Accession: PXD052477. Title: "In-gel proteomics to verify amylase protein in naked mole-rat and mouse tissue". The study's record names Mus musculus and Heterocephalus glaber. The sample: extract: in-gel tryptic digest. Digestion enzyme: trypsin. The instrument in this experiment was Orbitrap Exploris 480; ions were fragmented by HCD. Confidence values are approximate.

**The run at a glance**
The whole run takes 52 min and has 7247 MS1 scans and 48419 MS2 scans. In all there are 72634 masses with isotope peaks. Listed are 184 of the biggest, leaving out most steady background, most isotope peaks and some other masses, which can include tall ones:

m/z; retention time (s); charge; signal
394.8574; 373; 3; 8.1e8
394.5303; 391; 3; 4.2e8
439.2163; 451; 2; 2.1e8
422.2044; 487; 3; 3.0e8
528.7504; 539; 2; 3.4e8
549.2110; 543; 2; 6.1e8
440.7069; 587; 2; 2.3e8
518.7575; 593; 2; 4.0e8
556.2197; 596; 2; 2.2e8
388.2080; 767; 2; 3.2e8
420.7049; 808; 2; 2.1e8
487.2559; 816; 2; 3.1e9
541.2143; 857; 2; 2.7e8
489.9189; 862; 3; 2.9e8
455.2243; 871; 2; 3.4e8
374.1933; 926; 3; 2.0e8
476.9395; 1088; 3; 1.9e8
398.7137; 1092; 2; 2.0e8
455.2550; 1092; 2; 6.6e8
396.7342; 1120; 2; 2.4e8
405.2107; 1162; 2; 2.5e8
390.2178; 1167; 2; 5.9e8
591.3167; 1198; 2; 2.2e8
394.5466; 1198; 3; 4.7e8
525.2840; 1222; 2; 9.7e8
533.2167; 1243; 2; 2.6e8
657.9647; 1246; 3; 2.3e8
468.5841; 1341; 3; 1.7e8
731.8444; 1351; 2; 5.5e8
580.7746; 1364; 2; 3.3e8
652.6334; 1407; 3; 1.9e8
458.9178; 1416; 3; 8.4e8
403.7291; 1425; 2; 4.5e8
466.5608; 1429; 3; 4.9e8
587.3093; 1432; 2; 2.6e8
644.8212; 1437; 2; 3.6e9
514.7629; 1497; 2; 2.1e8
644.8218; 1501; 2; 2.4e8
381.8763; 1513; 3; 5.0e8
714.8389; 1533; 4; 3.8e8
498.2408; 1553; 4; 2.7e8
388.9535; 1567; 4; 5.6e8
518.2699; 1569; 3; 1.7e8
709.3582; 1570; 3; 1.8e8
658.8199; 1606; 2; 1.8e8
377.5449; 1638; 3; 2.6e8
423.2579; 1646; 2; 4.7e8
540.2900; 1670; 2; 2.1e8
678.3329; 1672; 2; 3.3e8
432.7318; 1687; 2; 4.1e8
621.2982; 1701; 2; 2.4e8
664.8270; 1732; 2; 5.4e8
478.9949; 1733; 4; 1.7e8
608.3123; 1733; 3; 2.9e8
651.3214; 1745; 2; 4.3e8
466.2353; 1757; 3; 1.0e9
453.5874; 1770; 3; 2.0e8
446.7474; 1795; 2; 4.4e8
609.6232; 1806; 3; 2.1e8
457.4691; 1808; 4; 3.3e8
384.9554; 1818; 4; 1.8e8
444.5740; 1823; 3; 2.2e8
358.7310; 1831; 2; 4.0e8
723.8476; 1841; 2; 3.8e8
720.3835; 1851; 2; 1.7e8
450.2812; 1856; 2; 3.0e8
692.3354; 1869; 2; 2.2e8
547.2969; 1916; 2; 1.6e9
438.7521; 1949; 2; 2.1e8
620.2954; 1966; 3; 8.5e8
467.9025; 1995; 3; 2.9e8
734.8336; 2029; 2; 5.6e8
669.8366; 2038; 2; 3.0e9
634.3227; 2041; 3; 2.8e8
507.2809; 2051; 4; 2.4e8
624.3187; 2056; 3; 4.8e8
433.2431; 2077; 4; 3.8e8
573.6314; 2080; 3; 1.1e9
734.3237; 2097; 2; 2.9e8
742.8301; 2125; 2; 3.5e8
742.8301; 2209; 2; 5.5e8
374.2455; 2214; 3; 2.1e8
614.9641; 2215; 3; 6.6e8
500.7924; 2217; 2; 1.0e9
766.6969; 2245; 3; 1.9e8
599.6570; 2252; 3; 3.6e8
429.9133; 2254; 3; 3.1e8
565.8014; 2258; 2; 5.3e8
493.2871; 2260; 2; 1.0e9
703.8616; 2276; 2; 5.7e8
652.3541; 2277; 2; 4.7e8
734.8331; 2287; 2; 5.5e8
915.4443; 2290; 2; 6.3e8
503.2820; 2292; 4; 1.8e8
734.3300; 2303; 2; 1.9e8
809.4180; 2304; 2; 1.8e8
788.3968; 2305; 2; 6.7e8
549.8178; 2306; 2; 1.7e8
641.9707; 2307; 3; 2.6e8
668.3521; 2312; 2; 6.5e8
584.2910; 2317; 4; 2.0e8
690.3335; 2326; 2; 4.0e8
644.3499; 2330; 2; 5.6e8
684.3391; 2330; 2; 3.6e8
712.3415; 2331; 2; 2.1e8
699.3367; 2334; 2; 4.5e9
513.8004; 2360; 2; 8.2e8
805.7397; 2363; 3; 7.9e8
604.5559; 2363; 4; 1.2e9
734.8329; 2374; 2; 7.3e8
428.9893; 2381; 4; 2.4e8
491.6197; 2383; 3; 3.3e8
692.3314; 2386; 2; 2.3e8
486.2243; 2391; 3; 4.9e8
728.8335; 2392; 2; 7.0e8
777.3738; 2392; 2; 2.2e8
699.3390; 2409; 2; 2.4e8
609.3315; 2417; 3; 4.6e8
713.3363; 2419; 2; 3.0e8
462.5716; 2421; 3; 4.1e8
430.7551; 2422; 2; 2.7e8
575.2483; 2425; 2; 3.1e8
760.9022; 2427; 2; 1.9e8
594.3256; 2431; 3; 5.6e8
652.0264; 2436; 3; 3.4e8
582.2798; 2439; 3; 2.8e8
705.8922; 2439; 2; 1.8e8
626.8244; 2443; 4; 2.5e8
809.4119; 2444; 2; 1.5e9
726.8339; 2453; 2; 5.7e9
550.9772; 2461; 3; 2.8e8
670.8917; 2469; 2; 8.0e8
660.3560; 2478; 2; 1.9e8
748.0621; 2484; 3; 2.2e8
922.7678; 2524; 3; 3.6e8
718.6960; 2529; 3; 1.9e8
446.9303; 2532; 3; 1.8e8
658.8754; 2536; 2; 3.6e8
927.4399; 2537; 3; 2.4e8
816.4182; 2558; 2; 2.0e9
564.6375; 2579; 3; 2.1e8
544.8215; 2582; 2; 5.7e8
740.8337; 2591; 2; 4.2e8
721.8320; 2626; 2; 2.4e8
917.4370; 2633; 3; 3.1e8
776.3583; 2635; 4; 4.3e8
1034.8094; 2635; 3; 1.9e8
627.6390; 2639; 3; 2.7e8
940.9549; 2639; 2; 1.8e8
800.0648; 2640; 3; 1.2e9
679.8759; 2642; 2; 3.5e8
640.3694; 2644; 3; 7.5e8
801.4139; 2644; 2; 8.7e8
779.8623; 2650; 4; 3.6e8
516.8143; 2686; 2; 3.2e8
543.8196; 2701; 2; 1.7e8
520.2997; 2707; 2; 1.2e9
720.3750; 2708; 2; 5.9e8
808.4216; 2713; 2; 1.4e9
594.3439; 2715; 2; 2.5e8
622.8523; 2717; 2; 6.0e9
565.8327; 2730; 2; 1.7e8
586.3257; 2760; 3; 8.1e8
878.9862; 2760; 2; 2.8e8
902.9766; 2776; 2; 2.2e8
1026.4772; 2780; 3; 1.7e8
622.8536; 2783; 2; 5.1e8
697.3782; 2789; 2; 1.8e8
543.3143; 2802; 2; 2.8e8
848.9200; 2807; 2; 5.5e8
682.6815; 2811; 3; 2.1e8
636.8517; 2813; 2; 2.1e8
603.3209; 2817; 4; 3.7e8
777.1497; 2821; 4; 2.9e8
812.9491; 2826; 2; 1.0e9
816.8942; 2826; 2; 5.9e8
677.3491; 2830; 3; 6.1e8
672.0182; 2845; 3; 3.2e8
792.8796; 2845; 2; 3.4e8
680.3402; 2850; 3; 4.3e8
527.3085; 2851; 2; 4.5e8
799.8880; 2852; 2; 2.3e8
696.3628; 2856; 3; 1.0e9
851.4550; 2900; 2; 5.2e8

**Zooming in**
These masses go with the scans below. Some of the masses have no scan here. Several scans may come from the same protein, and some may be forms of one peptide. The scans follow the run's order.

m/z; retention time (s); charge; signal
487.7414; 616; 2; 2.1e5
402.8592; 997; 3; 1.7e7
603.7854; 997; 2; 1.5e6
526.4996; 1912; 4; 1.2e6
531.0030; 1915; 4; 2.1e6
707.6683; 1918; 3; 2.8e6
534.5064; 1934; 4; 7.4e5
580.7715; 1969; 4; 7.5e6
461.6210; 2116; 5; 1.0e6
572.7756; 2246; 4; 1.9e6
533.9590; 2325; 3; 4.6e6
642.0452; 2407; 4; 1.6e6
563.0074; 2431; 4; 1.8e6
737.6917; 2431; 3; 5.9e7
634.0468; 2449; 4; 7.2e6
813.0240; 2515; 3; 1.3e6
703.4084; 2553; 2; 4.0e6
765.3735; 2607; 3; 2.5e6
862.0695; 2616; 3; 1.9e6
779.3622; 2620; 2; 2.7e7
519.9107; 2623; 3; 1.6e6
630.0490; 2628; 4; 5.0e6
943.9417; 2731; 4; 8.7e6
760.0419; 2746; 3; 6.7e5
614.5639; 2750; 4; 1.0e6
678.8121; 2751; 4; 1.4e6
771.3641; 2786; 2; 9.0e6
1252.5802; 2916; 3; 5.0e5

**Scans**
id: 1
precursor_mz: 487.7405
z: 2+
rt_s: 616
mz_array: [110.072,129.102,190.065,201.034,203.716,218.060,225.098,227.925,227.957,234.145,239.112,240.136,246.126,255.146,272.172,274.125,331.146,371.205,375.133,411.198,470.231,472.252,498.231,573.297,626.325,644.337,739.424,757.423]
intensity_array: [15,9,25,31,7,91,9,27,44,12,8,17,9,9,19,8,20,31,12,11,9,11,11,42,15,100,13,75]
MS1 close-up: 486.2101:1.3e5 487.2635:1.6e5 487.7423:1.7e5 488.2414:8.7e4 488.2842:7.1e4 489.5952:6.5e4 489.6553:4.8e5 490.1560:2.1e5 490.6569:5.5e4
Peak annotations: 234.15 (y2 +SK) | 371.21 (y3 +H) | 472.25 (y4 +T) | 573.30 (y5 +T) | 644.34 (y6 +A) | 757.42 (y7 +L) | 218.06 (b2 +GC[+57.0215]) | 331.15 (b3 +L) | 129.10 (y1-H2O) | 626.33 (y6-H2O) | 190.07 (a2) | 225.10 (int. HS) | 239.11 (int. TH) | 246.13 (int. C[+57.0215]L-CO) | 274.13 (int. C[+57.0215]L) | 411.20 (int. ATTH) | 110.07 (H immonium)
Hits:
* GC[+57.0215]LATTHSK, probability 99%
Protein: 4-aminobutyrate aminotransferase, mitochondrial (Abat, P61922, Mus musculus)

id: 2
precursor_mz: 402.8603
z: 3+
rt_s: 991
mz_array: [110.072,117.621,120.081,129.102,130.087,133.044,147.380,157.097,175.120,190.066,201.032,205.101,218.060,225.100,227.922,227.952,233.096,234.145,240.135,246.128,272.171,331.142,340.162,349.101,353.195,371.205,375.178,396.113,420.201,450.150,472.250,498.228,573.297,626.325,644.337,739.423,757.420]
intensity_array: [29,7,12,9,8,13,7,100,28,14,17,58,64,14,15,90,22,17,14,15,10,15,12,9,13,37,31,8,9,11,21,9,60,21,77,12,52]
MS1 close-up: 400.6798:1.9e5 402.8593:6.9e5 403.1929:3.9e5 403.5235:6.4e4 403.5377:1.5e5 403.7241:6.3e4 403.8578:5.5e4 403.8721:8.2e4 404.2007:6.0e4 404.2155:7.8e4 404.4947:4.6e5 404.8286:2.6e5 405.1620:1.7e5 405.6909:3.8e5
Against scan 1, the neutral mass is about 232.09 Da heavier. Recurring here: that scan's y2, y3, y4, y5, y6 and y7. Moved by the same mass: scan 1's b2 to 450.15 (b4 here).
Peak annotations: 234.15 (y2 +SK) | 371.21 (y3 +H) | 472.25 (y4 +T) | 573.30 (y5 +T) | 644.34 (y6 +A) | 757.42 (y7 +L) | 233.10 (b2 +TM) | 450.15 (b4 +GC[+57.0215]) | 129.10 (y1-H2O) | 130.09 (y1-NH3) | 353.20 (y3-H2O) | 626.33 (y6-H2O) | 205.10 (a2) | 190.07 (int. GC[+57.0215]-CO) | 218.06 (int. GC[+57.0215]) | 225.10 (int. HS) | 331.14 (int. GC[+57.0215]L) | 340.16 (int. TTH) | 349.10 (int. MGC[+57.0215]) | 110.07 (H immonium) | 133.04 (C(cam) immonium)
Hits:
* TMGC[+57.0215]LATTHSK, probability 99%
Protein: 4-aminobutyrate aminotransferase, mitochondrial (Abat, P61922, Mus musculus)

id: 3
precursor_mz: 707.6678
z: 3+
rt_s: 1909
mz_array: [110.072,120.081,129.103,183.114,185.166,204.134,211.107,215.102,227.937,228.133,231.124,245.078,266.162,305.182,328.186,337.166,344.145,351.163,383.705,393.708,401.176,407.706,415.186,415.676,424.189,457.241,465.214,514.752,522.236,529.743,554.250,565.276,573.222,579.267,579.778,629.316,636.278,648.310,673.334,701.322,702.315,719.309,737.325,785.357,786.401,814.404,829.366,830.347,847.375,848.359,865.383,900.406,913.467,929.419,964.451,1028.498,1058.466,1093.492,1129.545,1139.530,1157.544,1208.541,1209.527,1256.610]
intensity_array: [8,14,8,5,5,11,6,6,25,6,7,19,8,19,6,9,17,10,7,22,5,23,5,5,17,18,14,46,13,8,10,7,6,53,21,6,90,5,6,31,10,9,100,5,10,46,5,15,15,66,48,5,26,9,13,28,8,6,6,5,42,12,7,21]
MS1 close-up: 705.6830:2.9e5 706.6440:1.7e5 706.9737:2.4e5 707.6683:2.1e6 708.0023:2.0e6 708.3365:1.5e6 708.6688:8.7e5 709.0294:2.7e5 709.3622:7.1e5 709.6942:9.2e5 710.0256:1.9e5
Peak annotations: 204.13 (y2 +GK) | 305.18 (y3 +T) | 465.21 (y4 +C[+57.0215]) | 522.24 (y5 +G) | 636.28 (y7 +GG) | 737.33 (y8 +T) | 865.38 (y9 +Q) | 964.45 (y10 +V) | 1093.49 (y11 +E) | 266.16 (b2 +KH) | 554.25 (b5 +GC[+57.0215]A) | 701.32 (b6 +F) | 351.16 (b6++) | 814.40 (b7 +L) | 407.71 (b7++) | 913.47 (b8 +V) | 457.24 (b8++) | 1028.50 (b9 +D) | 514.75 (b9++) | 1157.54 (b10 +E) | 1256.61 (b11 +V) | 129.10 (y1-H2O) | 719.31 (y8-H2O) | 847.38 (y9-H2O) | 848.36 (y9-NH3) | 424.19 (y9-H2O++) | 1139.53 (b10-H2O) | 1129.55 (a10) | 215.10 (int. VD) | 228.13 (int. VQ) | 245.08 (int. DE) | 328.19 (int. LVD) | 344.15 (int. VDE) | 110.07 (H immonium) | 120.08 (F immonium)
Hits:
* KHGC[+57.0215]AFLVDEVQTGGGC[+57.0215]TGK, probability 99%
Protein: 4-aminobutyrate aminotransferase, mitochondrial (Abat, P61922, Mus musculus)

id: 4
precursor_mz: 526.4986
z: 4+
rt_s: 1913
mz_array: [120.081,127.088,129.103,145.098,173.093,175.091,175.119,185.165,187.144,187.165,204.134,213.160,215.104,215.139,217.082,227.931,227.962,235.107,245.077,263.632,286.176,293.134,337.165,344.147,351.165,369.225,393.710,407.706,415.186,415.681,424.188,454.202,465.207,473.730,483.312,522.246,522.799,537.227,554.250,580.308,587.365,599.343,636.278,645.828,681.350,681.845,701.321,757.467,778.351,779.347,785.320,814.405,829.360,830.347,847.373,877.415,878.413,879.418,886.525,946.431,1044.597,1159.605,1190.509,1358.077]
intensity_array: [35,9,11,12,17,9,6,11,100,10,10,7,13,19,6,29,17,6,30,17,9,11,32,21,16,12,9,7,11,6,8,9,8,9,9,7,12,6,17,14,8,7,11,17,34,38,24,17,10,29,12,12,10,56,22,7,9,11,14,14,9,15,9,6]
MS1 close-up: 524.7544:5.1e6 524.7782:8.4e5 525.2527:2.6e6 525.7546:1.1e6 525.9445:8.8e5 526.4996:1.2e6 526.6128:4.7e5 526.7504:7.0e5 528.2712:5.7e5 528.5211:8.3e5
Peak annotations: 204.13 (y2 +GK) | 465.21 (y4 +C[+57.0215]T) | 636.28 (y7 +GGG) | 847.37 (y9 +QT[-18.0106]) | 424.19 (y9++) | 946.43 (y10 +V) | 473.73 (y10++) | 1190.51 (y12 +DE) | 554.25 (b5) | 701.32 (b6 +F) | 351.17 (b6++) | 814.41 (b7 +L) | 407.71 (b7++) | 129.10 (y1-H2O) | 829.36 (y9-H2O) | 830.35 (y9-NH3) | 415.19 (y9-H2O++) | 415.68 (y9-NH3++) | 537.23 (b5-NH3) | 522.25 (precursor-NH3++++) | 344.15 (int. VDE) | 120.08 (F immonium)
Hits:
* KHGC[+57.0215]AFLVDEVQT[-18.0106]GGGC[+57.0215]TGK, probability 40%
Protein: 4-aminobutyrate aminotransferase, mitochondrial (Abat, P61922, Mus musculus), if the peptide is right

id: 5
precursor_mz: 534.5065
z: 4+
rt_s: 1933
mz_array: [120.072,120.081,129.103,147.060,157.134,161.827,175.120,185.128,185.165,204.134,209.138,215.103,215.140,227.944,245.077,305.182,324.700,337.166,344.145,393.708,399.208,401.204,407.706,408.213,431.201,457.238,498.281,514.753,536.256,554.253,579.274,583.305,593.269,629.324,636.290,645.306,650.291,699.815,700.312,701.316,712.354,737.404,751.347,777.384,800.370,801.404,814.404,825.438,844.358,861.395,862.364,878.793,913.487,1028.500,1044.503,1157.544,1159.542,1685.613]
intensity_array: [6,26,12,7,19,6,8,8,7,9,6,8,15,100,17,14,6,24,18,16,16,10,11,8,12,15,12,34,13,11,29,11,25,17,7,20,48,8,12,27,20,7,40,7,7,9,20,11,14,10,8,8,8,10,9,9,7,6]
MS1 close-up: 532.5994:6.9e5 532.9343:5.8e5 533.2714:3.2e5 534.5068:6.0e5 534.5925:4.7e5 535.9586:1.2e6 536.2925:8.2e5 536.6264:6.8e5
Against scan 3, the neutral mass is about 14.02 Da heavier. Recurring here: scan 3's b7++, b8, b8++, b9, b9++, b10, y2 and y3. Moved by the same mass: that scan's y5 to 536.26, y7 to 650.29, y8 to 751.35.
Peak annotations: 204.13 (y2 +GK) | 305.18 (y3 +T) | 536.26 (y5 +GC[+71.0371]) | 593.27 (y6 +G) | 650.29 (y7 +G) | 751.35 (y8 +T) | 554.25 (b5) | 701.32 (b6 +F) | 814.40 (b7 +L) | 407.71 (b7++) | 913.49 (b8 +V) | 457.24 (b8++) | 1028.50 (b9 +D) | 514.75 (b9++) | 1157.54 (b10 +E) | 579.27 (b10++) | 800.37 (b15++) | 129.10 (y1-H2O) | 861.40 (y9-H2O) | 862.36 (y9-NH3) | 431.20 (y9-H2O++) | 215.10 (int. VD) | 245.08 (int. DE) | 344.15 (int. VDE) | 120.08 (F immonium)
Hits:
* KHGC[+57.0215]AFLVDEVQTGGGC[+71.0371]TGK, probability 75%
Protein: 4-aminobutyrate aminotransferase, mitochondrial (Abat, P61922, Mus musculus), if the peptide is right

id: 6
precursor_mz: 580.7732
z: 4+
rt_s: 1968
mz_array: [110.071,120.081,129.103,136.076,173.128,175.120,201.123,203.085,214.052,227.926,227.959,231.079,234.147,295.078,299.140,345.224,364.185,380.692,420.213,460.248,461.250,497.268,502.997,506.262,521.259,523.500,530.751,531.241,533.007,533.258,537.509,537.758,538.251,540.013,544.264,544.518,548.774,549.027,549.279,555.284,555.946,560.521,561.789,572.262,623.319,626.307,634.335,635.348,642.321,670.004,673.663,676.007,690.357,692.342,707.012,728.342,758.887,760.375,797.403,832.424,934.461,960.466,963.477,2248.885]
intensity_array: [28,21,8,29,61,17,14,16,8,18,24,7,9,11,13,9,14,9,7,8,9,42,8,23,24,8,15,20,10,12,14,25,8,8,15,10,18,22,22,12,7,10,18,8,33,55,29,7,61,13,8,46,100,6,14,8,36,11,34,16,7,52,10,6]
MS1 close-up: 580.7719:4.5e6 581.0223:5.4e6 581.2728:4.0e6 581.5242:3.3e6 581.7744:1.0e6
Peak annotations: 175.12 (y1 +R) | 690.36 (y6) | 497.27 (y8++ +FR) | 561.79 (y9++ +E) | 626.31 (y10++ +E) | 758.89 (y12++ +HK) | 832.42 (y13++ +F) | 555.28 (y13+++) | 934.46 (y15++ +GF) | 623.32 (y15+++) | 642.32 (y16+++ +G) | 676.01 (y17+++ +T) | 295.08 (b2 +M[+15.9949]M[+15.9949]) | 231.08 (b2-CH4SO) | 110.07 (H immonium) | 120.08 (F immonium) | 136.08 (Y immonium)
Hits:
* M[+15.9949]M[+15.9949]TGGFFHKEEFRPSAPYR, probability 99%
Protein: 4-aminobutyrate aminotransferase, mitochondrial (Abat, P61922, Mus musculus)

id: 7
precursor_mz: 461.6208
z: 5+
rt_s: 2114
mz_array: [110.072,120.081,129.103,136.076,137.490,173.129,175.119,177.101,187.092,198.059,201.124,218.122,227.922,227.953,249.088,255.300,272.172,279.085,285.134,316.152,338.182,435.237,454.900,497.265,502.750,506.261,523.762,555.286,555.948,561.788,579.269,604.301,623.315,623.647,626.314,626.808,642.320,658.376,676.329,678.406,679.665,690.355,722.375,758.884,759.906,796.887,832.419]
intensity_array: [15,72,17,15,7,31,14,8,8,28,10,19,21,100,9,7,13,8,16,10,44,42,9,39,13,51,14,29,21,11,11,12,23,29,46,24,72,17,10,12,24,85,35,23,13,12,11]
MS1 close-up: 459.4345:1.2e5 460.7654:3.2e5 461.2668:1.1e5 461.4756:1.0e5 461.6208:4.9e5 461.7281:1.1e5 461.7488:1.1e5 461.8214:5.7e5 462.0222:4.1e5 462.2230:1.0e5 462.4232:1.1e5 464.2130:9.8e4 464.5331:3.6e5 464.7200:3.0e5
Relative to scan 6, the neutral mass is about 16.00 Da lighter. Shared peaks include that scan's y8++, y9++, y10++, y12++, y13++, y13+++, y15+++ and y16+++. Moved by the same mass: that scan's b2 to 279.09.
Peak annotations: 175.12 (y1 +R) | 338.18 (y2 +Y) | 435.24 (y3 +P) | 218.12 (y3++) | 690.36 (y6 +PSA) | 497.27 (y8++ +FR) | 561.79 (y9++ +E) | 626.31 (y10++ +E) | 758.88 (y12++ +HK) | 506.26 (y12+++) | 832.42 (y13++ +F) | 555.29 (y13+++) | 604.30 (y14+++ +F) | 623.32 (y15+++ +G) | 642.32 (y16+++ +G) | 279.09 (b2 +M[+15.9949]M) | 285.13 (int. FH) | 110.07 (H immonium) | 120.08 (F immonium) | 136.08 (Y immonium) | 623.65 (y15+++ M+1)
Hits:
* M[+15.9949]MTGGFFHKEEFRPSAPYR, probability 60%
* MM[+15.9949]TGGFFHKEEFRPSAPYR, probability 35%
Protein: 4-aminobutyrate aminotransferase, mitochondrial (Abat, P61922, Mus musculus)

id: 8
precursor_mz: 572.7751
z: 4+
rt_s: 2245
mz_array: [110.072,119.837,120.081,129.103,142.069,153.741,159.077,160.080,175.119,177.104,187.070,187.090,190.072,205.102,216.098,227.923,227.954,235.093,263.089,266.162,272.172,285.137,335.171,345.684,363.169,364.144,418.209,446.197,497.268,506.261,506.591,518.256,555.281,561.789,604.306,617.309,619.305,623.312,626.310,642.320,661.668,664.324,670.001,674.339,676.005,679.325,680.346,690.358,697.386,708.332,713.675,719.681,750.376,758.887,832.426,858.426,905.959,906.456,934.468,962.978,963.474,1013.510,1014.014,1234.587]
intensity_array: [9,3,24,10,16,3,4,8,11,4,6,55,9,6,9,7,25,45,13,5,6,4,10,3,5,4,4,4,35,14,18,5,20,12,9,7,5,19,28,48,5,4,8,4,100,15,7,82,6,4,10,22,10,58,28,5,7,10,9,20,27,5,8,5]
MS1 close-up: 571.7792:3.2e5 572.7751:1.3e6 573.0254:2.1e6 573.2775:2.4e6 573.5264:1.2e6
Compared with scan 6, this peptide measures about 31.99 Da lighter. Recurring here: that scan's y10++, y12++, y13++, y13+++, y15++, y15+++, y16+++ and y17+++. Shifted by that mass: that scan's b2 to 263.09.
Peak annotations: 175.12 (y1 +R) | 690.36 (y6) | 345.68 (y6++) | 497.27 (y8++ +FR) | 561.79 (y9++ +E) | 626.31 (y10++ +E) | 758.89 (y12++ +HK) | 506.26 (y12+++) | 832.43 (y13++ +F) | 555.28 (y13+++) | 905.96 (y14++ +F) | 604.31 (y14+++) | 934.47 (y15++ +G) | 623.31 (y15+++) | 962.98 (y16++ +G) | 642.32 (y16+++) | 1013.51 (y17++ +T) | 676.01 (y17+++) | 719.68 (y18+++ +M) | 263.09 (b2 +MM) | 418.21 (y3-NH3) | 1234.59 (y10-NH3) | 617.31 (y10-H2O++) | 750.38 (y12-NH3++) | 235.09 (a2) | 159.08 (int. TG) | 216.10 (int. TGG) | 266.16 (int. HK) | 285.14 (int. FH) | 363.17 (int. TGGF) | 110.07 (H immonium) | 120.08 (F immonium) | 506.59 (y12+++ M+1) | 906.46 (y14++ M+1) | 963.47 (y16++ M+1) | 1014.01 (y17++ M+1)
Hits:
* MMTGGFFHKEEFRPSAPYR, probability 99%
Protein: 4-aminobutyrate aminotransferase, mitochondrial (Abat, P61922, Mus musculus)

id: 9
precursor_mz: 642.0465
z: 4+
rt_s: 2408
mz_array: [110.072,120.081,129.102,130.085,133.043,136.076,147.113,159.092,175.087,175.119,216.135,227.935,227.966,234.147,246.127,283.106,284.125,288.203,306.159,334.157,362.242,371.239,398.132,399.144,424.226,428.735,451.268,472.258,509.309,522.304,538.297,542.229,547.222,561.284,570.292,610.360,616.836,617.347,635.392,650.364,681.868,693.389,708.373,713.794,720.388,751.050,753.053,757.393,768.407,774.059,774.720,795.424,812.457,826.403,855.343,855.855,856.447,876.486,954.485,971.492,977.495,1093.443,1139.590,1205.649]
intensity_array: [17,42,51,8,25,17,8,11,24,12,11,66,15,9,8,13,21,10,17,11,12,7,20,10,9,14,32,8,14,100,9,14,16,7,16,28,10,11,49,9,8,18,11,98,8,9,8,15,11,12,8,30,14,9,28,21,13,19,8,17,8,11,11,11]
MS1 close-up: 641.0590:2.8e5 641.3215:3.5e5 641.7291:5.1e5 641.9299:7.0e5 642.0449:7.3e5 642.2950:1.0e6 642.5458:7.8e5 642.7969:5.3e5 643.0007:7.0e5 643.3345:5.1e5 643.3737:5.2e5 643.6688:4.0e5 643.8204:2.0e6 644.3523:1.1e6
Peak annotations: 147.11 (y1 +K) | 362.24 (y3 +SK) | 509.31 (y4 +F) | 610.36 (y5 +T) | 757.39 (y6 +M[+15.9949]) | 856.45 (y7 +V) | 428.74 (y7++) | 971.49 (y8 +D) | 1139.59 (y10 +PA) | 570.29 (y10++) | 334.16 (b2 +FW) | 542.23 (b8++) | 713.79 (b11++ +LDD) | 855.34 (b14++ +PAD) | 129.10 (y1-H2O) | 130.09 (y1-NH3) | 538.30 (y10-CH4SO++) | 561.28 (y10-H2O++) | 1093.44 (b18-H2O++) | 306.16 (a2) | 284.13 (int. DPA) | 110.07 (H immonium) | 120.08 (F immonium) | 159.09 (W immonium)
Hits:
* FWAHEHW[+31.9898]GLDDPADVM[+15.9949]TFSKK, probability 75%
* FW[+31.9898]AHEHWGLDDPADVM[+15.9949]TFSKK, probability 5%
Protein: 4-aminobutyrate aminotransferase, mitochondrial (Abat, P61922, Mus musculus), if the peptide is right

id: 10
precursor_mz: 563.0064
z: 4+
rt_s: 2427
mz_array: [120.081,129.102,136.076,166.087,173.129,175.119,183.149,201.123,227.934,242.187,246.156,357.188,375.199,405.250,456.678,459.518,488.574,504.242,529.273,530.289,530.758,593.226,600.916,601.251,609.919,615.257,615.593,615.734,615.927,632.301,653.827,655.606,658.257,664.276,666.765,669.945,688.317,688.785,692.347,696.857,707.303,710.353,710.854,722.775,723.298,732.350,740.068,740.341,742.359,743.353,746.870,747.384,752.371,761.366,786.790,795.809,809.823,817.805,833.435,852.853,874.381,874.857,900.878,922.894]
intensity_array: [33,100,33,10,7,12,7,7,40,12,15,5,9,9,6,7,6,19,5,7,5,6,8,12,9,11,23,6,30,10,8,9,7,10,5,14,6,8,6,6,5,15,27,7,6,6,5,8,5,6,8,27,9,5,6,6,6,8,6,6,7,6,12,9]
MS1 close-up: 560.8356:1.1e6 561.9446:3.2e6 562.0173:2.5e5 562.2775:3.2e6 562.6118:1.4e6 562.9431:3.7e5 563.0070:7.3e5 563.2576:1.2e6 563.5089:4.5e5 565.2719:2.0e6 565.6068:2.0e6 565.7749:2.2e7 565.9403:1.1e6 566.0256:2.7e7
Peak annotations: 175.12 (y1 +R) | 246.16 (y2 +A) | 375.20 (y3 +E) | 504.24 (y4 +E) | 632.30 (y5 +Q) | 922.89 (y15++) | 242.19 (b2 +LK) | 405.25 (b3 +Y) | 357.19 (y3-H2O) | 120.08 (F immonium) | 136.08 (Y immonium)
Hits:
* LKYPLEEFTTDNQQEEAR and a calcium ion in place of two protons (+37.947 Da), position not fixed by the fragments, probability 90%
Protein: 4-aminobutyrate aminotransferase, mitochondrial (Abat, P61922, Mus musculus)

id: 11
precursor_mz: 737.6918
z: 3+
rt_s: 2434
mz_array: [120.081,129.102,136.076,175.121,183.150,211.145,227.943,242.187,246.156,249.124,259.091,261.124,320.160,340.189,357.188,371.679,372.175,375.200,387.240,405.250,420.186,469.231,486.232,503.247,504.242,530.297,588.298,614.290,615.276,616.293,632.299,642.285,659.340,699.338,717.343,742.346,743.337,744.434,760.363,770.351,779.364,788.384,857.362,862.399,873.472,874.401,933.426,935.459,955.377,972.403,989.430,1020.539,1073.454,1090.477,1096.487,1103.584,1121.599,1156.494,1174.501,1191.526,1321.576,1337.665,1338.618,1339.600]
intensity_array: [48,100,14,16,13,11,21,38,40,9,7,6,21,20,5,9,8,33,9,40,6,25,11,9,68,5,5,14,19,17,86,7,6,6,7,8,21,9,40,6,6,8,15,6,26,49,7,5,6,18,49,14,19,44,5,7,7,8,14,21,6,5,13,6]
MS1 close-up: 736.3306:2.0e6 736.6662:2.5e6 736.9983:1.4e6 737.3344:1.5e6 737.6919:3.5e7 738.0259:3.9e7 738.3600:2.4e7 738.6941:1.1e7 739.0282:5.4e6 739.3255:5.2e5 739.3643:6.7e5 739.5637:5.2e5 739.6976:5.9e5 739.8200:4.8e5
Relative to scan 10, this peptide measures about 37.94 Da lighter. The peaks in common include scan 10's b2, b3, y1, y2, y3, y4 and y5.
Peak annotations: 175.12 (y1 +R) | 246.16 (y2 +A) | 375.20 (y3 +E) | 504.24 (y4 +E) | 632.30 (y5 +Q) | 760.36 (y6 +Q) | 874.40 (y7 +N) | 989.43 (y8 +D) | 1090.48 (y9 +T) | 1191.53 (y10 +T) | 242.19 (b2 +LK) | 405.25 (b3 +Y) | 744.43 (b6 +PLE) | 873.47 (b7 +E) | 1020.54 (b8 +F) | 1121.60 (b9 +T) | 1337.67 (b11 +TD) | 357.19 (y3-H2O) | 486.23 (y4-H2O) | 614.29 (y5-H2O) | 615.28 (y5-NH3) | 742.35 (y6-H2O) | 743.34 (y6-NH3) | 371.68 (y6-H2O++) | 972.40 (y8-NH3) | 1073.45 (y9-NH3) | 1174.50 (y10-NH3) | 1321.58 (y11-NH3) | 387.24 (b3-H2O) | 1103.58 (b9-H2O) | 183.15 (int. PL-CO) | 211.15 (int. PL) | 249.12 (int. FT) | 259.09 (int. EE) | 261.12 (int. YP) | 340.19 (int. PLE) | 372.18 (int. LEE) | 469.23 (int. PLEE) | 717.34 (int. PLEEFT) | 120.08 (F immonium) | 136.08 (Y immonium)
Hits:
* LKYPLEEFTTDNQQEEAR, probability 98%
Protein: 4-aminobutyrate aminotransferase, mitochondrial (Abat, P61922, Mus musculus)

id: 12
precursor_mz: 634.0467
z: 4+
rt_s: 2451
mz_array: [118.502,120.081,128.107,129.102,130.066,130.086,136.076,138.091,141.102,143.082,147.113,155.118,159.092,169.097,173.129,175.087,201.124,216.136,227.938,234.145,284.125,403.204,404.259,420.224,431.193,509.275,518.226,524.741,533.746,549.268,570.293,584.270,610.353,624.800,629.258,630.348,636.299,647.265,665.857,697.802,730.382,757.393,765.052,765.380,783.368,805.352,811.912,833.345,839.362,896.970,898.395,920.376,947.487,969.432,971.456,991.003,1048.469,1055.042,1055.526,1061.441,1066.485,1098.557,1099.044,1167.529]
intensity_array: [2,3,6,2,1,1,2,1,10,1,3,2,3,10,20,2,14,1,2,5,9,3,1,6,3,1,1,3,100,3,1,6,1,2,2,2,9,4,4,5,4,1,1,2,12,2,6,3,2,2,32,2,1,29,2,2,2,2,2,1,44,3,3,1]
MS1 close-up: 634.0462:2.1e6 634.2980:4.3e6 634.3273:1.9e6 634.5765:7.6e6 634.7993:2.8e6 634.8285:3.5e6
Peak annotations: 147.11 (y1 +K) | 610.35 (y5) | 757.39 (y6 +M[+15.9949]) | 570.29 (y10++) | 697.80 (b11++) | 839.36 (b14++ +PAD) | 129.10 (y1-H2O) | 130.09 (y1-NH3) | 420.22 (y7-NH3++) | 120.08 (F immonium) | 159.09 (W immonium)
Hits:
* FWAHEHWGLDDPADVM[+15.9949]TFSKK, probability 90%
Protein: 4-aminobutyrate aminotransferase, mitochondrial (Abat, P61922, Mus musculus)

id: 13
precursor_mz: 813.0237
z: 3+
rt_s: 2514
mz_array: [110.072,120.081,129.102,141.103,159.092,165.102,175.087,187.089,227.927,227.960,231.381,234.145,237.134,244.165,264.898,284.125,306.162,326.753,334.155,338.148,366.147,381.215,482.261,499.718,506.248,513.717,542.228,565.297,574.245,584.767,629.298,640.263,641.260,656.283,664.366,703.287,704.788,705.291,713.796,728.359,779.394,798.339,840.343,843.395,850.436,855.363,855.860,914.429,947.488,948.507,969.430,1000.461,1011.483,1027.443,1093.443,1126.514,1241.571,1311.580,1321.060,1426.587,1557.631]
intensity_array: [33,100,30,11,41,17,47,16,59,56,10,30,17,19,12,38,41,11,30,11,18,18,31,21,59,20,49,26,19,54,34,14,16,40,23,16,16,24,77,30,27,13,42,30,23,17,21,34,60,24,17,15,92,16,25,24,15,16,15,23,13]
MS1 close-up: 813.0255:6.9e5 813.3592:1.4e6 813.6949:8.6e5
Peak annotations: 234.15 (y2 +SK) | 381.22 (y3 +F) | 482.26 (y4 +T) | 629.30 (y5 +M[+15.9949]) | 728.36 (y6 +V) | 843.40 (y7 +D) | 914.43 (y8 +A) | 1011.48 (y9 +P) | 506.25 (y9++) | 1126.51 (y10 +D) | 366.15 (b2 +FW[+31.9898]) | 574.25 (b4 +AH) | 703.29 (b5 +E) | 840.34 (b6 +H) | 513.72 (b7++ +W) | 542.23 (b8++ +G) | 656.28 (b10++ +LD) | 1426.59 (b11 +D) | 713.80 (b11++) | 855.36 (b14++ +PAD) | 129.10 (y1-H2O) | 565.30 (y5-CH4SO) | 664.37 (y6-CH4SO) | 779.39 (y7-CH4SO) | 850.44 (y8-CH4SO) | 947.49 (y9-CH4SO) | 704.79 (b11-H2O++) | 338.15 (a2) | 284.13 (int. DPA) | 110.07 (H immonium) | 120.08 (F immonium) | 159.09 (W immonium) | 705.29 (b11-H2O++ M+1) | 855.86 (b14++ M+1)
Hits:
* FW[+31.9898]AHEHWGLDDPADVM[+15.9949]TFSK, probability 85%
Protein: 4-aminobutyrate aminotransferase, mitochondrial (Abat, P61922, Mus musculus)

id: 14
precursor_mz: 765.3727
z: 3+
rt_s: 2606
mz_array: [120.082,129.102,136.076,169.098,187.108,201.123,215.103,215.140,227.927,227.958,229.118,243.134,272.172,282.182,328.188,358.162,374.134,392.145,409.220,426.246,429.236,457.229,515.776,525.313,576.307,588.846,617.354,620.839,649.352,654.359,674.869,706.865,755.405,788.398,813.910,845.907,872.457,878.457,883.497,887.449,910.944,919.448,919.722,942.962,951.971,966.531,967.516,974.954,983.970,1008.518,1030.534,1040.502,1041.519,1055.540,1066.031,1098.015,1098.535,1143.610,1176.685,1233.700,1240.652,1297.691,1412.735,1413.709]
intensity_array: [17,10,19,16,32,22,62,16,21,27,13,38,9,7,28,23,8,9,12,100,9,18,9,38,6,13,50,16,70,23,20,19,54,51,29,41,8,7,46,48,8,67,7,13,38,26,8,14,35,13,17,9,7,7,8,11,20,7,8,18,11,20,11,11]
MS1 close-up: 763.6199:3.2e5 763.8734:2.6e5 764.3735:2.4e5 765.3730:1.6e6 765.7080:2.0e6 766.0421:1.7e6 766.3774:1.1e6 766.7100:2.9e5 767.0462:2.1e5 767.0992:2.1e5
Peak annotations: 272.17 (y2 +PR) | 426.25 (y4 +PG) | 525.31 (y5 +V) | 654.36 (y6 +E) | 755.41 (y7 +T) | 883.50 (y8 +K) | 1030.53 (y9 +M[+15.9949]) | 515.78 (y9++) | 1143.61 (y10 +L) | 1240.65 (y11 +P) | 620.84 (y11++) | 1297.69 (y12 +G) | 649.35 (y12++) | 1412.74 (y13 +D) | 706.87 (y13++) | 788.40 (y14++ +Y) | 845.91 (y15++ +D) | 919.45 (y16++ +F) | 983.97 (y17++ +E) | 1040.50 (y18++ +I) | 1098.02 (y19++ +D) | 215.10 (b2 +VD) | 328.19 (b3 +I) | 457.23 (b4 +E) | 409.22 (y4-NH3) | 966.53 (y9-CH4SO) | 1233.70 (y12-CH4SO) | 617.35 (y12-CH4SO++) | 674.87 (y13-CH4SO++) | 813.91 (y15-CH4SO++) | 887.45 (y16-CH4SO++) | 910.94 (y16-NH3++) | 951.97 (y17-CH4SO++) | 974.95 (b17-NH3++) | 187.11 (a2) | 429.24 (a4) | 201.12 (int. DI-CO) | 215.14 (int. IE-CO) | 229.12 (int. DI) | 243.13 (int. IE) | 358.16 (int. DIE) | 374.13 (int. EFD-H2O) | 392.15 (int. EFD) | 120.08 (F immonium) | 136.08 (Y immonium)
Hits:
* VDIEFDYDGPLM[+15.9949]KTEVPGPR, probability 99%
Protein: 4-aminobutyrate aminotransferase, mitochondrial (Abat, P61922, Mus musculus)

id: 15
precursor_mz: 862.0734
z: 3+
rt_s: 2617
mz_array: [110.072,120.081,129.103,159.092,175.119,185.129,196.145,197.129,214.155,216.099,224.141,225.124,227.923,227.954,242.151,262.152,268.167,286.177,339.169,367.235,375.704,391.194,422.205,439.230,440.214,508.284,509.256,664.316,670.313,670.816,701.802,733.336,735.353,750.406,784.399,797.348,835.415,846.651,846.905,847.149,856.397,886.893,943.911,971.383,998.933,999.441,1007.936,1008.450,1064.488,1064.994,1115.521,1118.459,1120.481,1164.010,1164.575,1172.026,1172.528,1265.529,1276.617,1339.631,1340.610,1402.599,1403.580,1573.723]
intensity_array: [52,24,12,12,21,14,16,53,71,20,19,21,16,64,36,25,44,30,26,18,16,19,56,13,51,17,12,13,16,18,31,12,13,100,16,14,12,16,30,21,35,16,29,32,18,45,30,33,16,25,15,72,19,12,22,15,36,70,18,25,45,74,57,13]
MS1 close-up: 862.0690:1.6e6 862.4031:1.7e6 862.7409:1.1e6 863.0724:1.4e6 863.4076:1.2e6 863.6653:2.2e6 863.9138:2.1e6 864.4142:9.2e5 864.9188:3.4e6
Peak annotations: 175.12 (y1 +R) | 262.15 (y2 +S) | 391.19 (y3 +E) | 797.35 (y6 +NYE) | 971.38 (y7 +C[+71.0371]) | 1118.46 (y8 +F) | 1265.53 (y9 +F) | 1402.60 (y10 +H) | 701.80 (y10++) | 886.89 (y14++) | 943.91 (y15++ +N) | 1007.94 (y16++ +Q) | 1064.49 (y17++ +I) | 1172.03 (y19++ +NT) | 242.15 (b2 +QL) | 998.93 (y16-H2O++) | 999.44 (y16-NH3++) | 224.14 (b2-H2O) | 225.12 (b2-NH3) | 339.17 (b3-NH3) | 439.23 (b4-H2O) | 440.21 (b4-NH3) | 214.16 (a2) | 856.40 (precursor-NH3+++) | 216.10 (int. NT) | 110.07 (H immonium) | 120.08 (F immonium) | 1064.99 (y17++ M+1) | 1172.53 (y19++ M+1)
Hits:
* QLNTIQNAEAVHFFC[+71.0371]NYEESR, probability 90%
Protein: 4-aminobutyrate aminotransferase, mitochondrial (Abat, P61922, Mus musculus)

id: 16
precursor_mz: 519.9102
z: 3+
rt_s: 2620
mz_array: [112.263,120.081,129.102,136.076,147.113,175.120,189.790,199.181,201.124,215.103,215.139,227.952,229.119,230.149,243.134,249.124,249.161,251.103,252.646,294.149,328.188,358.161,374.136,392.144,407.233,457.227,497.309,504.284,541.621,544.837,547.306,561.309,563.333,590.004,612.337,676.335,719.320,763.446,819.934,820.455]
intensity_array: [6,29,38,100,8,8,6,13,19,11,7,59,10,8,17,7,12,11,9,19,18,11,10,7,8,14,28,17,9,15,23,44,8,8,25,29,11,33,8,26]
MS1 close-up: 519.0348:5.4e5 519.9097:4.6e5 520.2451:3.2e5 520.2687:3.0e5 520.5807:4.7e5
Relative to scan 14, the neutral mass is about 736.39 Da lighter. Recurring here: scan 14's b2, b3 and b4. Shifted by that mass, divided by the ion's charge: scan 14's y8 to 147.11 (y1 here), y9 to 294.15 (y2 here), y10 to 407.23 (y3 here), y11++ to 252.65 (y4++ here), y12 to 561.31 (y5 here).
Peak annotations: 147.11 (y1 +K) | 294.15 (y2 +M[+15.9949]) | 407.23 (y3 +L) | 504.28 (y4 +P) | 252.65 (y4++) | 561.31 (y5 +G) | 676.34 (y6 +D) | 215.10 (b2 +VD) | 328.19 (b3 +I) | 457.23 (b4 +E) | 719.32 (b6 +FD) | 129.10 (y1-H2O) | 230.15 (y2-CH4SO) | 497.31 (y5-CH4SO) | 612.34 (y6-CH4SO) | 201.12 (int. DI-CO) | 215.14 (int. IE-CO) | 229.12 (int. DI) | 243.13 (int. IE) | 358.16 (int. DIE) | 374.14 (int. EFD-H2O) | 392.14 (int. EFD) | 120.08 (F immonium) | 136.08 (Y immonium)
Hits:
* VDIEFDYDGPLM[+15.9949]K, probability 99%
Protein: 4-aminobutyrate aminotransferase, mitochondrial (Abat, P61922, Mus musculus)

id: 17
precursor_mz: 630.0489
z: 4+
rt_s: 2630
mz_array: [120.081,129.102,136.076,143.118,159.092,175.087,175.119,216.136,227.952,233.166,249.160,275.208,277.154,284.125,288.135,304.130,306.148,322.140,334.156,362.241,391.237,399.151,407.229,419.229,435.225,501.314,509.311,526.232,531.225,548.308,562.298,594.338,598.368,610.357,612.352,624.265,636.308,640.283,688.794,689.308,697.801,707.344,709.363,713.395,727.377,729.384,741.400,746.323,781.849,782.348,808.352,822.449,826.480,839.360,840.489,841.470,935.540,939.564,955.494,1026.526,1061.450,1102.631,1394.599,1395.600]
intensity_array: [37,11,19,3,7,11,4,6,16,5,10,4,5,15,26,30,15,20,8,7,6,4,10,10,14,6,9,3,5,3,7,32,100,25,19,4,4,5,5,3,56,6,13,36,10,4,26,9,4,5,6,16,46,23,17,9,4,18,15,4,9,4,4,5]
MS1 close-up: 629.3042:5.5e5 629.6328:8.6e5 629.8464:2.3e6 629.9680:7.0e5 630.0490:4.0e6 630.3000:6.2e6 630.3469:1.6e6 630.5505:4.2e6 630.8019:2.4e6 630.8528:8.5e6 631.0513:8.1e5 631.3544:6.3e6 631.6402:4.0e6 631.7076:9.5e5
Relative to scan 12, the neutral mass is about 15.99 Da lighter. Recurring here: scan 12's b11++, b14++ and y5. Moved by the same mass, divided by the ion's charge: that scan's y6 to 741.40, y10++ to 562.30.
Peak annotations: 275.21 (y2 +KK) | 362.24 (y3 +S) | 509.31 (y4 +F) | 610.36 (y5 +T) | 741.40 (y6 +M) | 955.49 (y8 +DV) | 1026.53 (y9 +A) | 562.30 (y10++ +P) | 334.16 (b2 +FW) | 808.35 (b6) | 526.23 (b8++ +WG) | 640.28 (b10++ +LD) | 1394.60 (b11 +D) | 697.80 (b11++) | 746.32 (b12++ +P) | 781.85 (b13++ +A) | 839.36 (b14++ +D) | 129.10 (y1-H2O) | 822.45 (y7-H2O) | 688.79 (b11-H2O++) | 284.13 (int. DPA) | 399.15 (int. DDPA) | 120.08 (F immonium) | 159.09 (W immonium) | 782.35 (b13++ M+1) | 1395.60 (b11 M+1)
Hits:
* FWAHEHWGLDDPADVMTFSKK, probability 99%
Protein: 4-aminobutyrate aminotransferase, mitochondrial (Abat, P61922, Mus musculus)

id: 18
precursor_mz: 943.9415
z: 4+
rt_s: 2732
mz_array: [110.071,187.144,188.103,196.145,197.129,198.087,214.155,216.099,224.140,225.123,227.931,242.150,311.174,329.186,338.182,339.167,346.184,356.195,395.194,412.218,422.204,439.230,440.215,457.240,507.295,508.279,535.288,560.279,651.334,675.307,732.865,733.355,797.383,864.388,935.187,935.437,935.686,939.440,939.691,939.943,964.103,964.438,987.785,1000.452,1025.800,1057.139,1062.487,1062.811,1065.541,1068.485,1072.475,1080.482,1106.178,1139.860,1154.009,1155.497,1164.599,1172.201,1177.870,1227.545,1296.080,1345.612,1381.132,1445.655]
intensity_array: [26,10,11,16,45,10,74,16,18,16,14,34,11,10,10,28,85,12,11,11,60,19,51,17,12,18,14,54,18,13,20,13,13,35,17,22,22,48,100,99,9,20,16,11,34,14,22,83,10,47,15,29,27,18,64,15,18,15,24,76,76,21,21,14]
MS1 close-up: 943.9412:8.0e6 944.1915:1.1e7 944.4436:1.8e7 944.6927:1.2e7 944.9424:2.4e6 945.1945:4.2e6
Peak annotations: 346.18 (y3 +GNR) | 560.28 (y5 +VD) | 675.31 (y6 +D) | 732.87 (y13++) | 797.38 (y14++ +E) | 1000.45 (y17++ +NYE) | 1080.48 (y18++ +C[+57.0215]) | 1154.01 (y19++ +F) | 1227.55 (y20++ +F) | 1296.08 (y21++ +H) | 864.39 (y21+++) | 1345.61 (y22++ +V) | 1381.13 (y23++ +A) | 1445.66 (y24++ +E) | 964.10 (y24+++) | 987.79 (y25+++ +A) | 1025.80 (y26+++ +N) | 1068.49 (y27+++ +Q) | 1106.18 (y28+++ +I) | 1139.86 (y29+++ +T) | 1177.87 (y30+++ +N) | 242.15 (b2 +QL) | 356.20 (b3 +N) | 457.24 (b4 +T) | 224.14 (b2-H2O) | 225.12 (b2-NH3) | 338.18 (b3-H2O) | 339.17 (b3-NH3) | 439.23 (b4-H2O) | 440.22 (b4-NH3) | 1065.54 (b10-H2O) | 1164.60 (b11-H2O) | 651.33 (b12-H2O++) | 935.44 (b16-H2O++) | 214.16 (a2) | 939.44 (precursor-H2O++++) | 939.69 (precursor-NH3++++) | 188.10 (int. NT-CO) | 198.09 (int. NT-H2O) | 216.10 (int. NT) | 311.17 (int. LNT-H2O) | 329.19 (int. LNT) | 110.07 (H immonium) | 939.94 (precursor-NH3++++ M+1) | 964.44 (y24+++ M+1)
Hits:
* QLNTIQNAEAVHFFC[+57.0215]NYEESRGNYLVDVDGNR, probability 99%
Protein: 4-aminobutyrate aminotransferase, mitochondrial (Abat, P61922, Mus musculus)

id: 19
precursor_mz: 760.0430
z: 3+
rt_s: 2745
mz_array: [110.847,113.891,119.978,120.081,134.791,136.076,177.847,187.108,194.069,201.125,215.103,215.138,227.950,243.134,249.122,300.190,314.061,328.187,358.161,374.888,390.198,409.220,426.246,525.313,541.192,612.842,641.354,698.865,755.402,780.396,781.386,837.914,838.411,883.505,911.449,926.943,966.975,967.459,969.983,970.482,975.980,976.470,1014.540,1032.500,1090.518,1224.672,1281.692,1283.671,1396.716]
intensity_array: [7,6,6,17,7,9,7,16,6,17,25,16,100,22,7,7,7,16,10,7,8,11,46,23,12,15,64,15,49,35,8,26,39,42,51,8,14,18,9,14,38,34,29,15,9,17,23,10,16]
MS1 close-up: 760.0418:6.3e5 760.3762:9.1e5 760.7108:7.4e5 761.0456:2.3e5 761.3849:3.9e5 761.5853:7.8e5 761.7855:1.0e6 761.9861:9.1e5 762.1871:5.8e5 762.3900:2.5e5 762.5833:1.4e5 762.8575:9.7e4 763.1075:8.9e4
Relative to scan 14, the neutral mass is about 15.99 Da lighter. The peaks in common include scan 14's b2, b3, y4, y5, y7 and y8. Moved by the same mass, divided by the ion's charge: scan 14's y9 to 1014.54, y11 to 1224.67, y11++ to 612.84, y12 to 1281.69, y12++ to 641.35.
Peak annotations: 426.25 (y4) | 525.31 (y5 +V) | 755.40 (y7 +TE) | 883.51 (y8 +K) | 1014.54 (y9 +M) | 1224.67 (y11 +PL) | 612.84 (y11++) | 1281.69 (y12 +G) | 641.35 (y12++) | 1396.72 (y13 +D) | 698.87 (y13++) | 780.40 (y14++ +Y) | 837.91 (y15++ +D) | 911.45 (y16++ +F) | 975.98 (y17++ +E) | 1032.50 (y18++ +I) | 215.10 (b2 +VD) | 328.19 (b3 +I) | 926.94 (b16++) | 409.22 (y4-NH3) | 966.98 (y17-H2O++) | 967.46 (y17-NH3++) | 187.11 (a2) | 300.19 (a3) | 215.14 (int. IE-CO) | 243.13 (int. IE) | 358.16 (int. DIE) | 541.19 (int. FDYD) | 120.08 (F immonium) | 136.08 (Y immonium) | 838.41 (y15++ M+1)
Hits:
* VDIEFDYDGPLMKTEVPGPR, probability 99%
Protein: 4-aminobutyrate aminotransferase, mitochondrial (Abat, P61922, Mus musculus)

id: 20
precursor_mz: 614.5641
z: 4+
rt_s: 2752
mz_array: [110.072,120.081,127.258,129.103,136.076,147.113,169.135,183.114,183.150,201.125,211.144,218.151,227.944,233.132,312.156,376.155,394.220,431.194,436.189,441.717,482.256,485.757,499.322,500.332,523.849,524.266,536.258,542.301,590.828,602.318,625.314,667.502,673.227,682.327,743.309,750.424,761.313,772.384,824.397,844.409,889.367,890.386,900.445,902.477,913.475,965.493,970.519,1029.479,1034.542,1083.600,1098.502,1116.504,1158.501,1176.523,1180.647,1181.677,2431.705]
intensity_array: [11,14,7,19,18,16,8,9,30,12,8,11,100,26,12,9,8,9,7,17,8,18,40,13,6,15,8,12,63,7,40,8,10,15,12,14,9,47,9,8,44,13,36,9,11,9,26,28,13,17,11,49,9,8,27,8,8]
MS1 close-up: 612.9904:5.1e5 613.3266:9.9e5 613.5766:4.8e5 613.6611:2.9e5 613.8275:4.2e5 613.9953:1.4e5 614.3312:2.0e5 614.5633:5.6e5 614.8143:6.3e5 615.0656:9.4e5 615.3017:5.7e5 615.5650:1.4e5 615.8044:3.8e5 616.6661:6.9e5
Peak annotations: nothing assigned
Hits: no confident match

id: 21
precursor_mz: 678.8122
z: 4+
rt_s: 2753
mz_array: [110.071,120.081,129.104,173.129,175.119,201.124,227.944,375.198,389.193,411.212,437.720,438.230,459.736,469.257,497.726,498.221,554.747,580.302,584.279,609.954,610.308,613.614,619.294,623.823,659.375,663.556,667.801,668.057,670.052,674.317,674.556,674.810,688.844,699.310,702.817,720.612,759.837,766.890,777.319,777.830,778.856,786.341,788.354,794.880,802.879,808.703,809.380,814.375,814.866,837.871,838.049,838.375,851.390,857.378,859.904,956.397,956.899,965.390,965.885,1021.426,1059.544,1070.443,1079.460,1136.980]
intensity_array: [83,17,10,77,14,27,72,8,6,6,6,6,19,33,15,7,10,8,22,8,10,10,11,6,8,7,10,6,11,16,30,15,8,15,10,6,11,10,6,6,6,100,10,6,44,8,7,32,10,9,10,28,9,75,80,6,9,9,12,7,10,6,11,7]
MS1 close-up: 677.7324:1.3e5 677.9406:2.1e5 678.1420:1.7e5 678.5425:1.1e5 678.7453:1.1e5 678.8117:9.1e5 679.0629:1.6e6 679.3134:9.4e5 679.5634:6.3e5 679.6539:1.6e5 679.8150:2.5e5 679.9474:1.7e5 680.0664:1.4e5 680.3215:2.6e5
Peak annotations: 175.12 (y1 +R) | 469.26 (y3 +FF) | 584.28 (y4 +D) | 699.31 (y5 +D) | 786.34 (y6 +S) | 857.38 (y7 +A) | 497.73 (y8++ +H) | 554.75 (y9++ +N) | 777.32 (y14++) | 1079.46 (y19++) | 814.38 (y22+++ +GII) | 838.05 (y23+++ +A) | 201.12 (b2 +TV) | 1070.44 (y19-H2O++) | 173.13 (a2) | 674.32 (precursor-H2O++++) | 674.56 (precursor-NH3++++) | 110.07 (H immonium) | 120.08 (F immonium) | 674.81 (precursor-NH3++++ M+1)
Hits:
* TVAGIIVEPIQSEGGDNHASDDFFR and a calcium ion in place of two protons (+37.947 Da), position not fixed by the fragments, probability 90%
Protein: 4-aminobutyrate aminotransferase, mitochondrial (Abat, P61922, Mus musculus)

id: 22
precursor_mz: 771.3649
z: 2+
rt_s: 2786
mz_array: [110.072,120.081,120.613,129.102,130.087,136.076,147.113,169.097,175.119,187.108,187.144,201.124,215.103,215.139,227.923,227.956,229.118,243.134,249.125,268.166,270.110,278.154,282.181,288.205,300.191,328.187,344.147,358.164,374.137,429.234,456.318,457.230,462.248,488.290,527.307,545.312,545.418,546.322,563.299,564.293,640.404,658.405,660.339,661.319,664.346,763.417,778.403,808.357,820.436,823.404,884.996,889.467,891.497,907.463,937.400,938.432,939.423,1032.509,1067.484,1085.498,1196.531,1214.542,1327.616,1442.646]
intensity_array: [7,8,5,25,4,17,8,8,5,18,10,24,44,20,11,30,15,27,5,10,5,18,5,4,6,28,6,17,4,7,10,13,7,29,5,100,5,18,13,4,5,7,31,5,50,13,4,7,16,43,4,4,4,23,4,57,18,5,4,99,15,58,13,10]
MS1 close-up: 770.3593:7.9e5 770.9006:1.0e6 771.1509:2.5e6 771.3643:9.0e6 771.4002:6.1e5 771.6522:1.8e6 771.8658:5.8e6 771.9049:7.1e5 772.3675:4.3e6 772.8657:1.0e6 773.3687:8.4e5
Relative to scan 16, this peptide measures about 15.99 Da lighter. Shared peaks include that scan's b2, b3, b4 and y1. Moved by the same mass: scan 16's y2 to 278.15, y4 to 488.29, y5 to 545.31, y6 to 660.34.
Peak annotations: 147.11 (y1 +K) | 278.15 (y2 +M) | 488.29 (y4 +PL) | 545.31 (y5 +G) | 660.34 (y6 +D) | 823.40 (y7 +Y) | 938.43 (y8 +D) | 1085.50 (y9 +F) | 1214.54 (y10 +E) | 1327.62 (y11 +I) | 1442.65 (y12 +D) | 215.10 (b2 +VD) | 328.19 (b3 +I) | 457.23 (b4 +E) | 129.10 (y1-H2O) | 130.09 (y1-NH3) | 1067.48 (y9-H2O) | 1196.53 (y10-H2O) | 187.11 (a2) | 300.19 (a3) | 429.23 (a4) | 201.12 (int. DI-CO) | 215.14 (int. IE-CO) | 229.12 (int. DI) | 243.13 (int. IE) | 268.17 (int. GPL) | 270.11 (int. DGP) | 358.16 (int. DIE) | 120.08 (F immonium) | 136.08 (Y immonium)
Hits:
* VDIEFDYDGPLMK, probability 99%
Protein: 4-aminobutyrate aminotransferase, mitochondrial (Abat, P61922, Mus musculus)

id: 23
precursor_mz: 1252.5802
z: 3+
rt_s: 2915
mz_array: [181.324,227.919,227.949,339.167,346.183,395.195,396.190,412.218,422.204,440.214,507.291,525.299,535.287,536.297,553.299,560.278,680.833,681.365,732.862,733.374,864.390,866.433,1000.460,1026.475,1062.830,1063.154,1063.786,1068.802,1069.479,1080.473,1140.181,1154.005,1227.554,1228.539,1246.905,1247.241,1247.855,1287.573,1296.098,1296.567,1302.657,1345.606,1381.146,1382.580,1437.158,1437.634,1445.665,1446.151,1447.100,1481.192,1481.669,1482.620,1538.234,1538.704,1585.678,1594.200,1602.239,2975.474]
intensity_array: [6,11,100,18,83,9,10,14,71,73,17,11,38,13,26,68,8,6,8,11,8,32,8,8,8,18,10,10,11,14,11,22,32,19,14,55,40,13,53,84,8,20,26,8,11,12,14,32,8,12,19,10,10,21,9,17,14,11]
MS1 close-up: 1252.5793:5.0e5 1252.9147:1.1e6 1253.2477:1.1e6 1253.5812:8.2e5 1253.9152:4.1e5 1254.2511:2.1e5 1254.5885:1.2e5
Relative to scan 18, this peptide measures about 17.02 Da lighter. Shared peaks include scan 18's y17++, y18++, y19++, y20++, y21++, y22++, y23++ and y24++. Shifted by that mass: that scan's b4 to 440.21.
Peak annotations: 346.18 (y3 +GNR) | 560.28 (y5 +VD) | 732.86 (y13++) | 1000.46 (y17++) | 1080.47 (y18++ +C[+57.0215]) | 1154.01 (y19++ +F) | 1227.55 (y20++ +F) | 1296.10 (y21++ +H) | 1345.61 (y22++ +V) | 1381.15 (y23++ +A) | 1445.67 (y24++ +E) | 1481.19 (y25++ +A) | 1602.24 (y27++ +QN) | 339.17 (b3 +[-17.0265]-QLN) | 440.21 (b4 +T) | 553.30 (b5 +I) | 681.37 (b6 +Q) | 866.43 (b8 +NA) | 1302.66 (b12) | 1296.57 (b22++) | 680.83 (y12-NH3++) | 1437.16 (y24-NH3++) | 422.20 (b4-H2O) | 535.29 (b5-H2O) | 1287.57 (b22-H2O++) | 412.22 (a4) | 1246.91 (precursor-NH3+++) | 1247.24 (precursor-NH3+++ M+1)
Hits:
* [-17.0265]-QLNTIQNAEAVHFFC[+57.0215]NYEESRGNYLVDVDGNR, probability 99%
Protein: 4-aminobutyrate aminotransferase, mitochondrial (Abat, P61922, Mus musculus)

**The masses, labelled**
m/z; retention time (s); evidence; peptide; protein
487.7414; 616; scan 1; GC[+57.0215]LATTHSK; Abat
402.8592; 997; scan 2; TMGC[+57.0215]LATTHSK; Abat
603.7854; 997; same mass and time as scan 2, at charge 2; TMGC[+57.0215]LATTHSK; Abat
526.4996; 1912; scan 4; KHGC[+57.0215]AFLVDEVQT[-18.0106]GGGC[+57.0215]TGK (only a guess); Abat, if the peptide is right
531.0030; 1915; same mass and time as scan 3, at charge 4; KHGC[+57.0215]AFLVDEVQTGGGC[+57.0215]TGK; Abat
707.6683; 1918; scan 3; KHGC[+57.0215]AFLVDEVQTGGGC[+57.0215]TGK; Abat
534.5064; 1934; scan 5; KHGC[+57.0215]AFLVDEVQTGGGC[+71.0371]TGK (uncertain); Abat, if the peptide is right
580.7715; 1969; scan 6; M[+15.9949]M[+15.9949]TGGFFHKEEFRPSAPYR; Abat
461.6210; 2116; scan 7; M[+15.9949]MTGGFFHKEEFRPSAPYR (site uncertain); Abat
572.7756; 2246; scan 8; MMTGGFFHKEEFRPSAPYR; Abat
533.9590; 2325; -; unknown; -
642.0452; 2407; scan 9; FWAHEHW[+31.9898]GLDDPADVM[+15.9949]TFSKK (uncertain); Abat, if the peptide is right
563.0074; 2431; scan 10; LKYPLEEFTTDNQQEEAR and a calcium ion in place of two protons (+37.947 Da), position not fixed by the fragments; Abat
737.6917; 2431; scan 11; LKYPLEEFTTDNQQEEAR; Abat
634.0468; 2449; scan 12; FWAHEHWGLDDPADVM[+15.9949]TFSKK; Abat
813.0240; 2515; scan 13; FW[+31.9898]AHEHWGLDDPADVM[+15.9949]TFSK; Abat
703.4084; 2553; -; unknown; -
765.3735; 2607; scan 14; VDIEFDYDGPLM[+15.9949]KTEVPGPR; Abat
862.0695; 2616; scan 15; QLNTIQNAEAVHFFC[+71.0371]NYEESR; Abat
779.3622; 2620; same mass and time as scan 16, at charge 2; VDIEFDYDGPLM[+15.9949]K; Abat
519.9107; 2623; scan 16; VDIEFDYDGPLM[+15.9949]K; Abat
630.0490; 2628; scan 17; FWAHEHWGLDDPADVMTFSKK; Abat
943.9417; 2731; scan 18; QLNTIQNAEAVHFFC[+57.0215]NYEESRGNYLVDVDGNR; Abat
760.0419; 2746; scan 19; VDIEFDYDGPLMKTEVPGPR; Abat
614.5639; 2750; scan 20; unknown; -
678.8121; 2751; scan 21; TVAGIIVEPIQSEGGDNHASDDFFR and a calcium ion in place of two protons (+37.947 Da), position not fixed by the fragments; Abat
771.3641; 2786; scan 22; VDIEFDYDGPLMK; Abat
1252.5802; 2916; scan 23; [-17.0265]-QLNTIQNAEAVHFFC[+57.0215]NYEESRGNYLVDVDGNR; Abat

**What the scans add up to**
- Scans 1, 2, 3, 6, 7, 8, 10, 11, 12, 13, 14, 15, 16, 17, 18, 19, 21, 22 and 23: 12 peptides of 4-aminobutyrate aminotransferase, mitochondrial (Abat, P61922, Mus musculus). These scans cover residues 35-54, 61-92, 221-231, 251-268, 286-310 and 318-377 of its 500 residues. Scans 4, 5 and 9 may belong here too.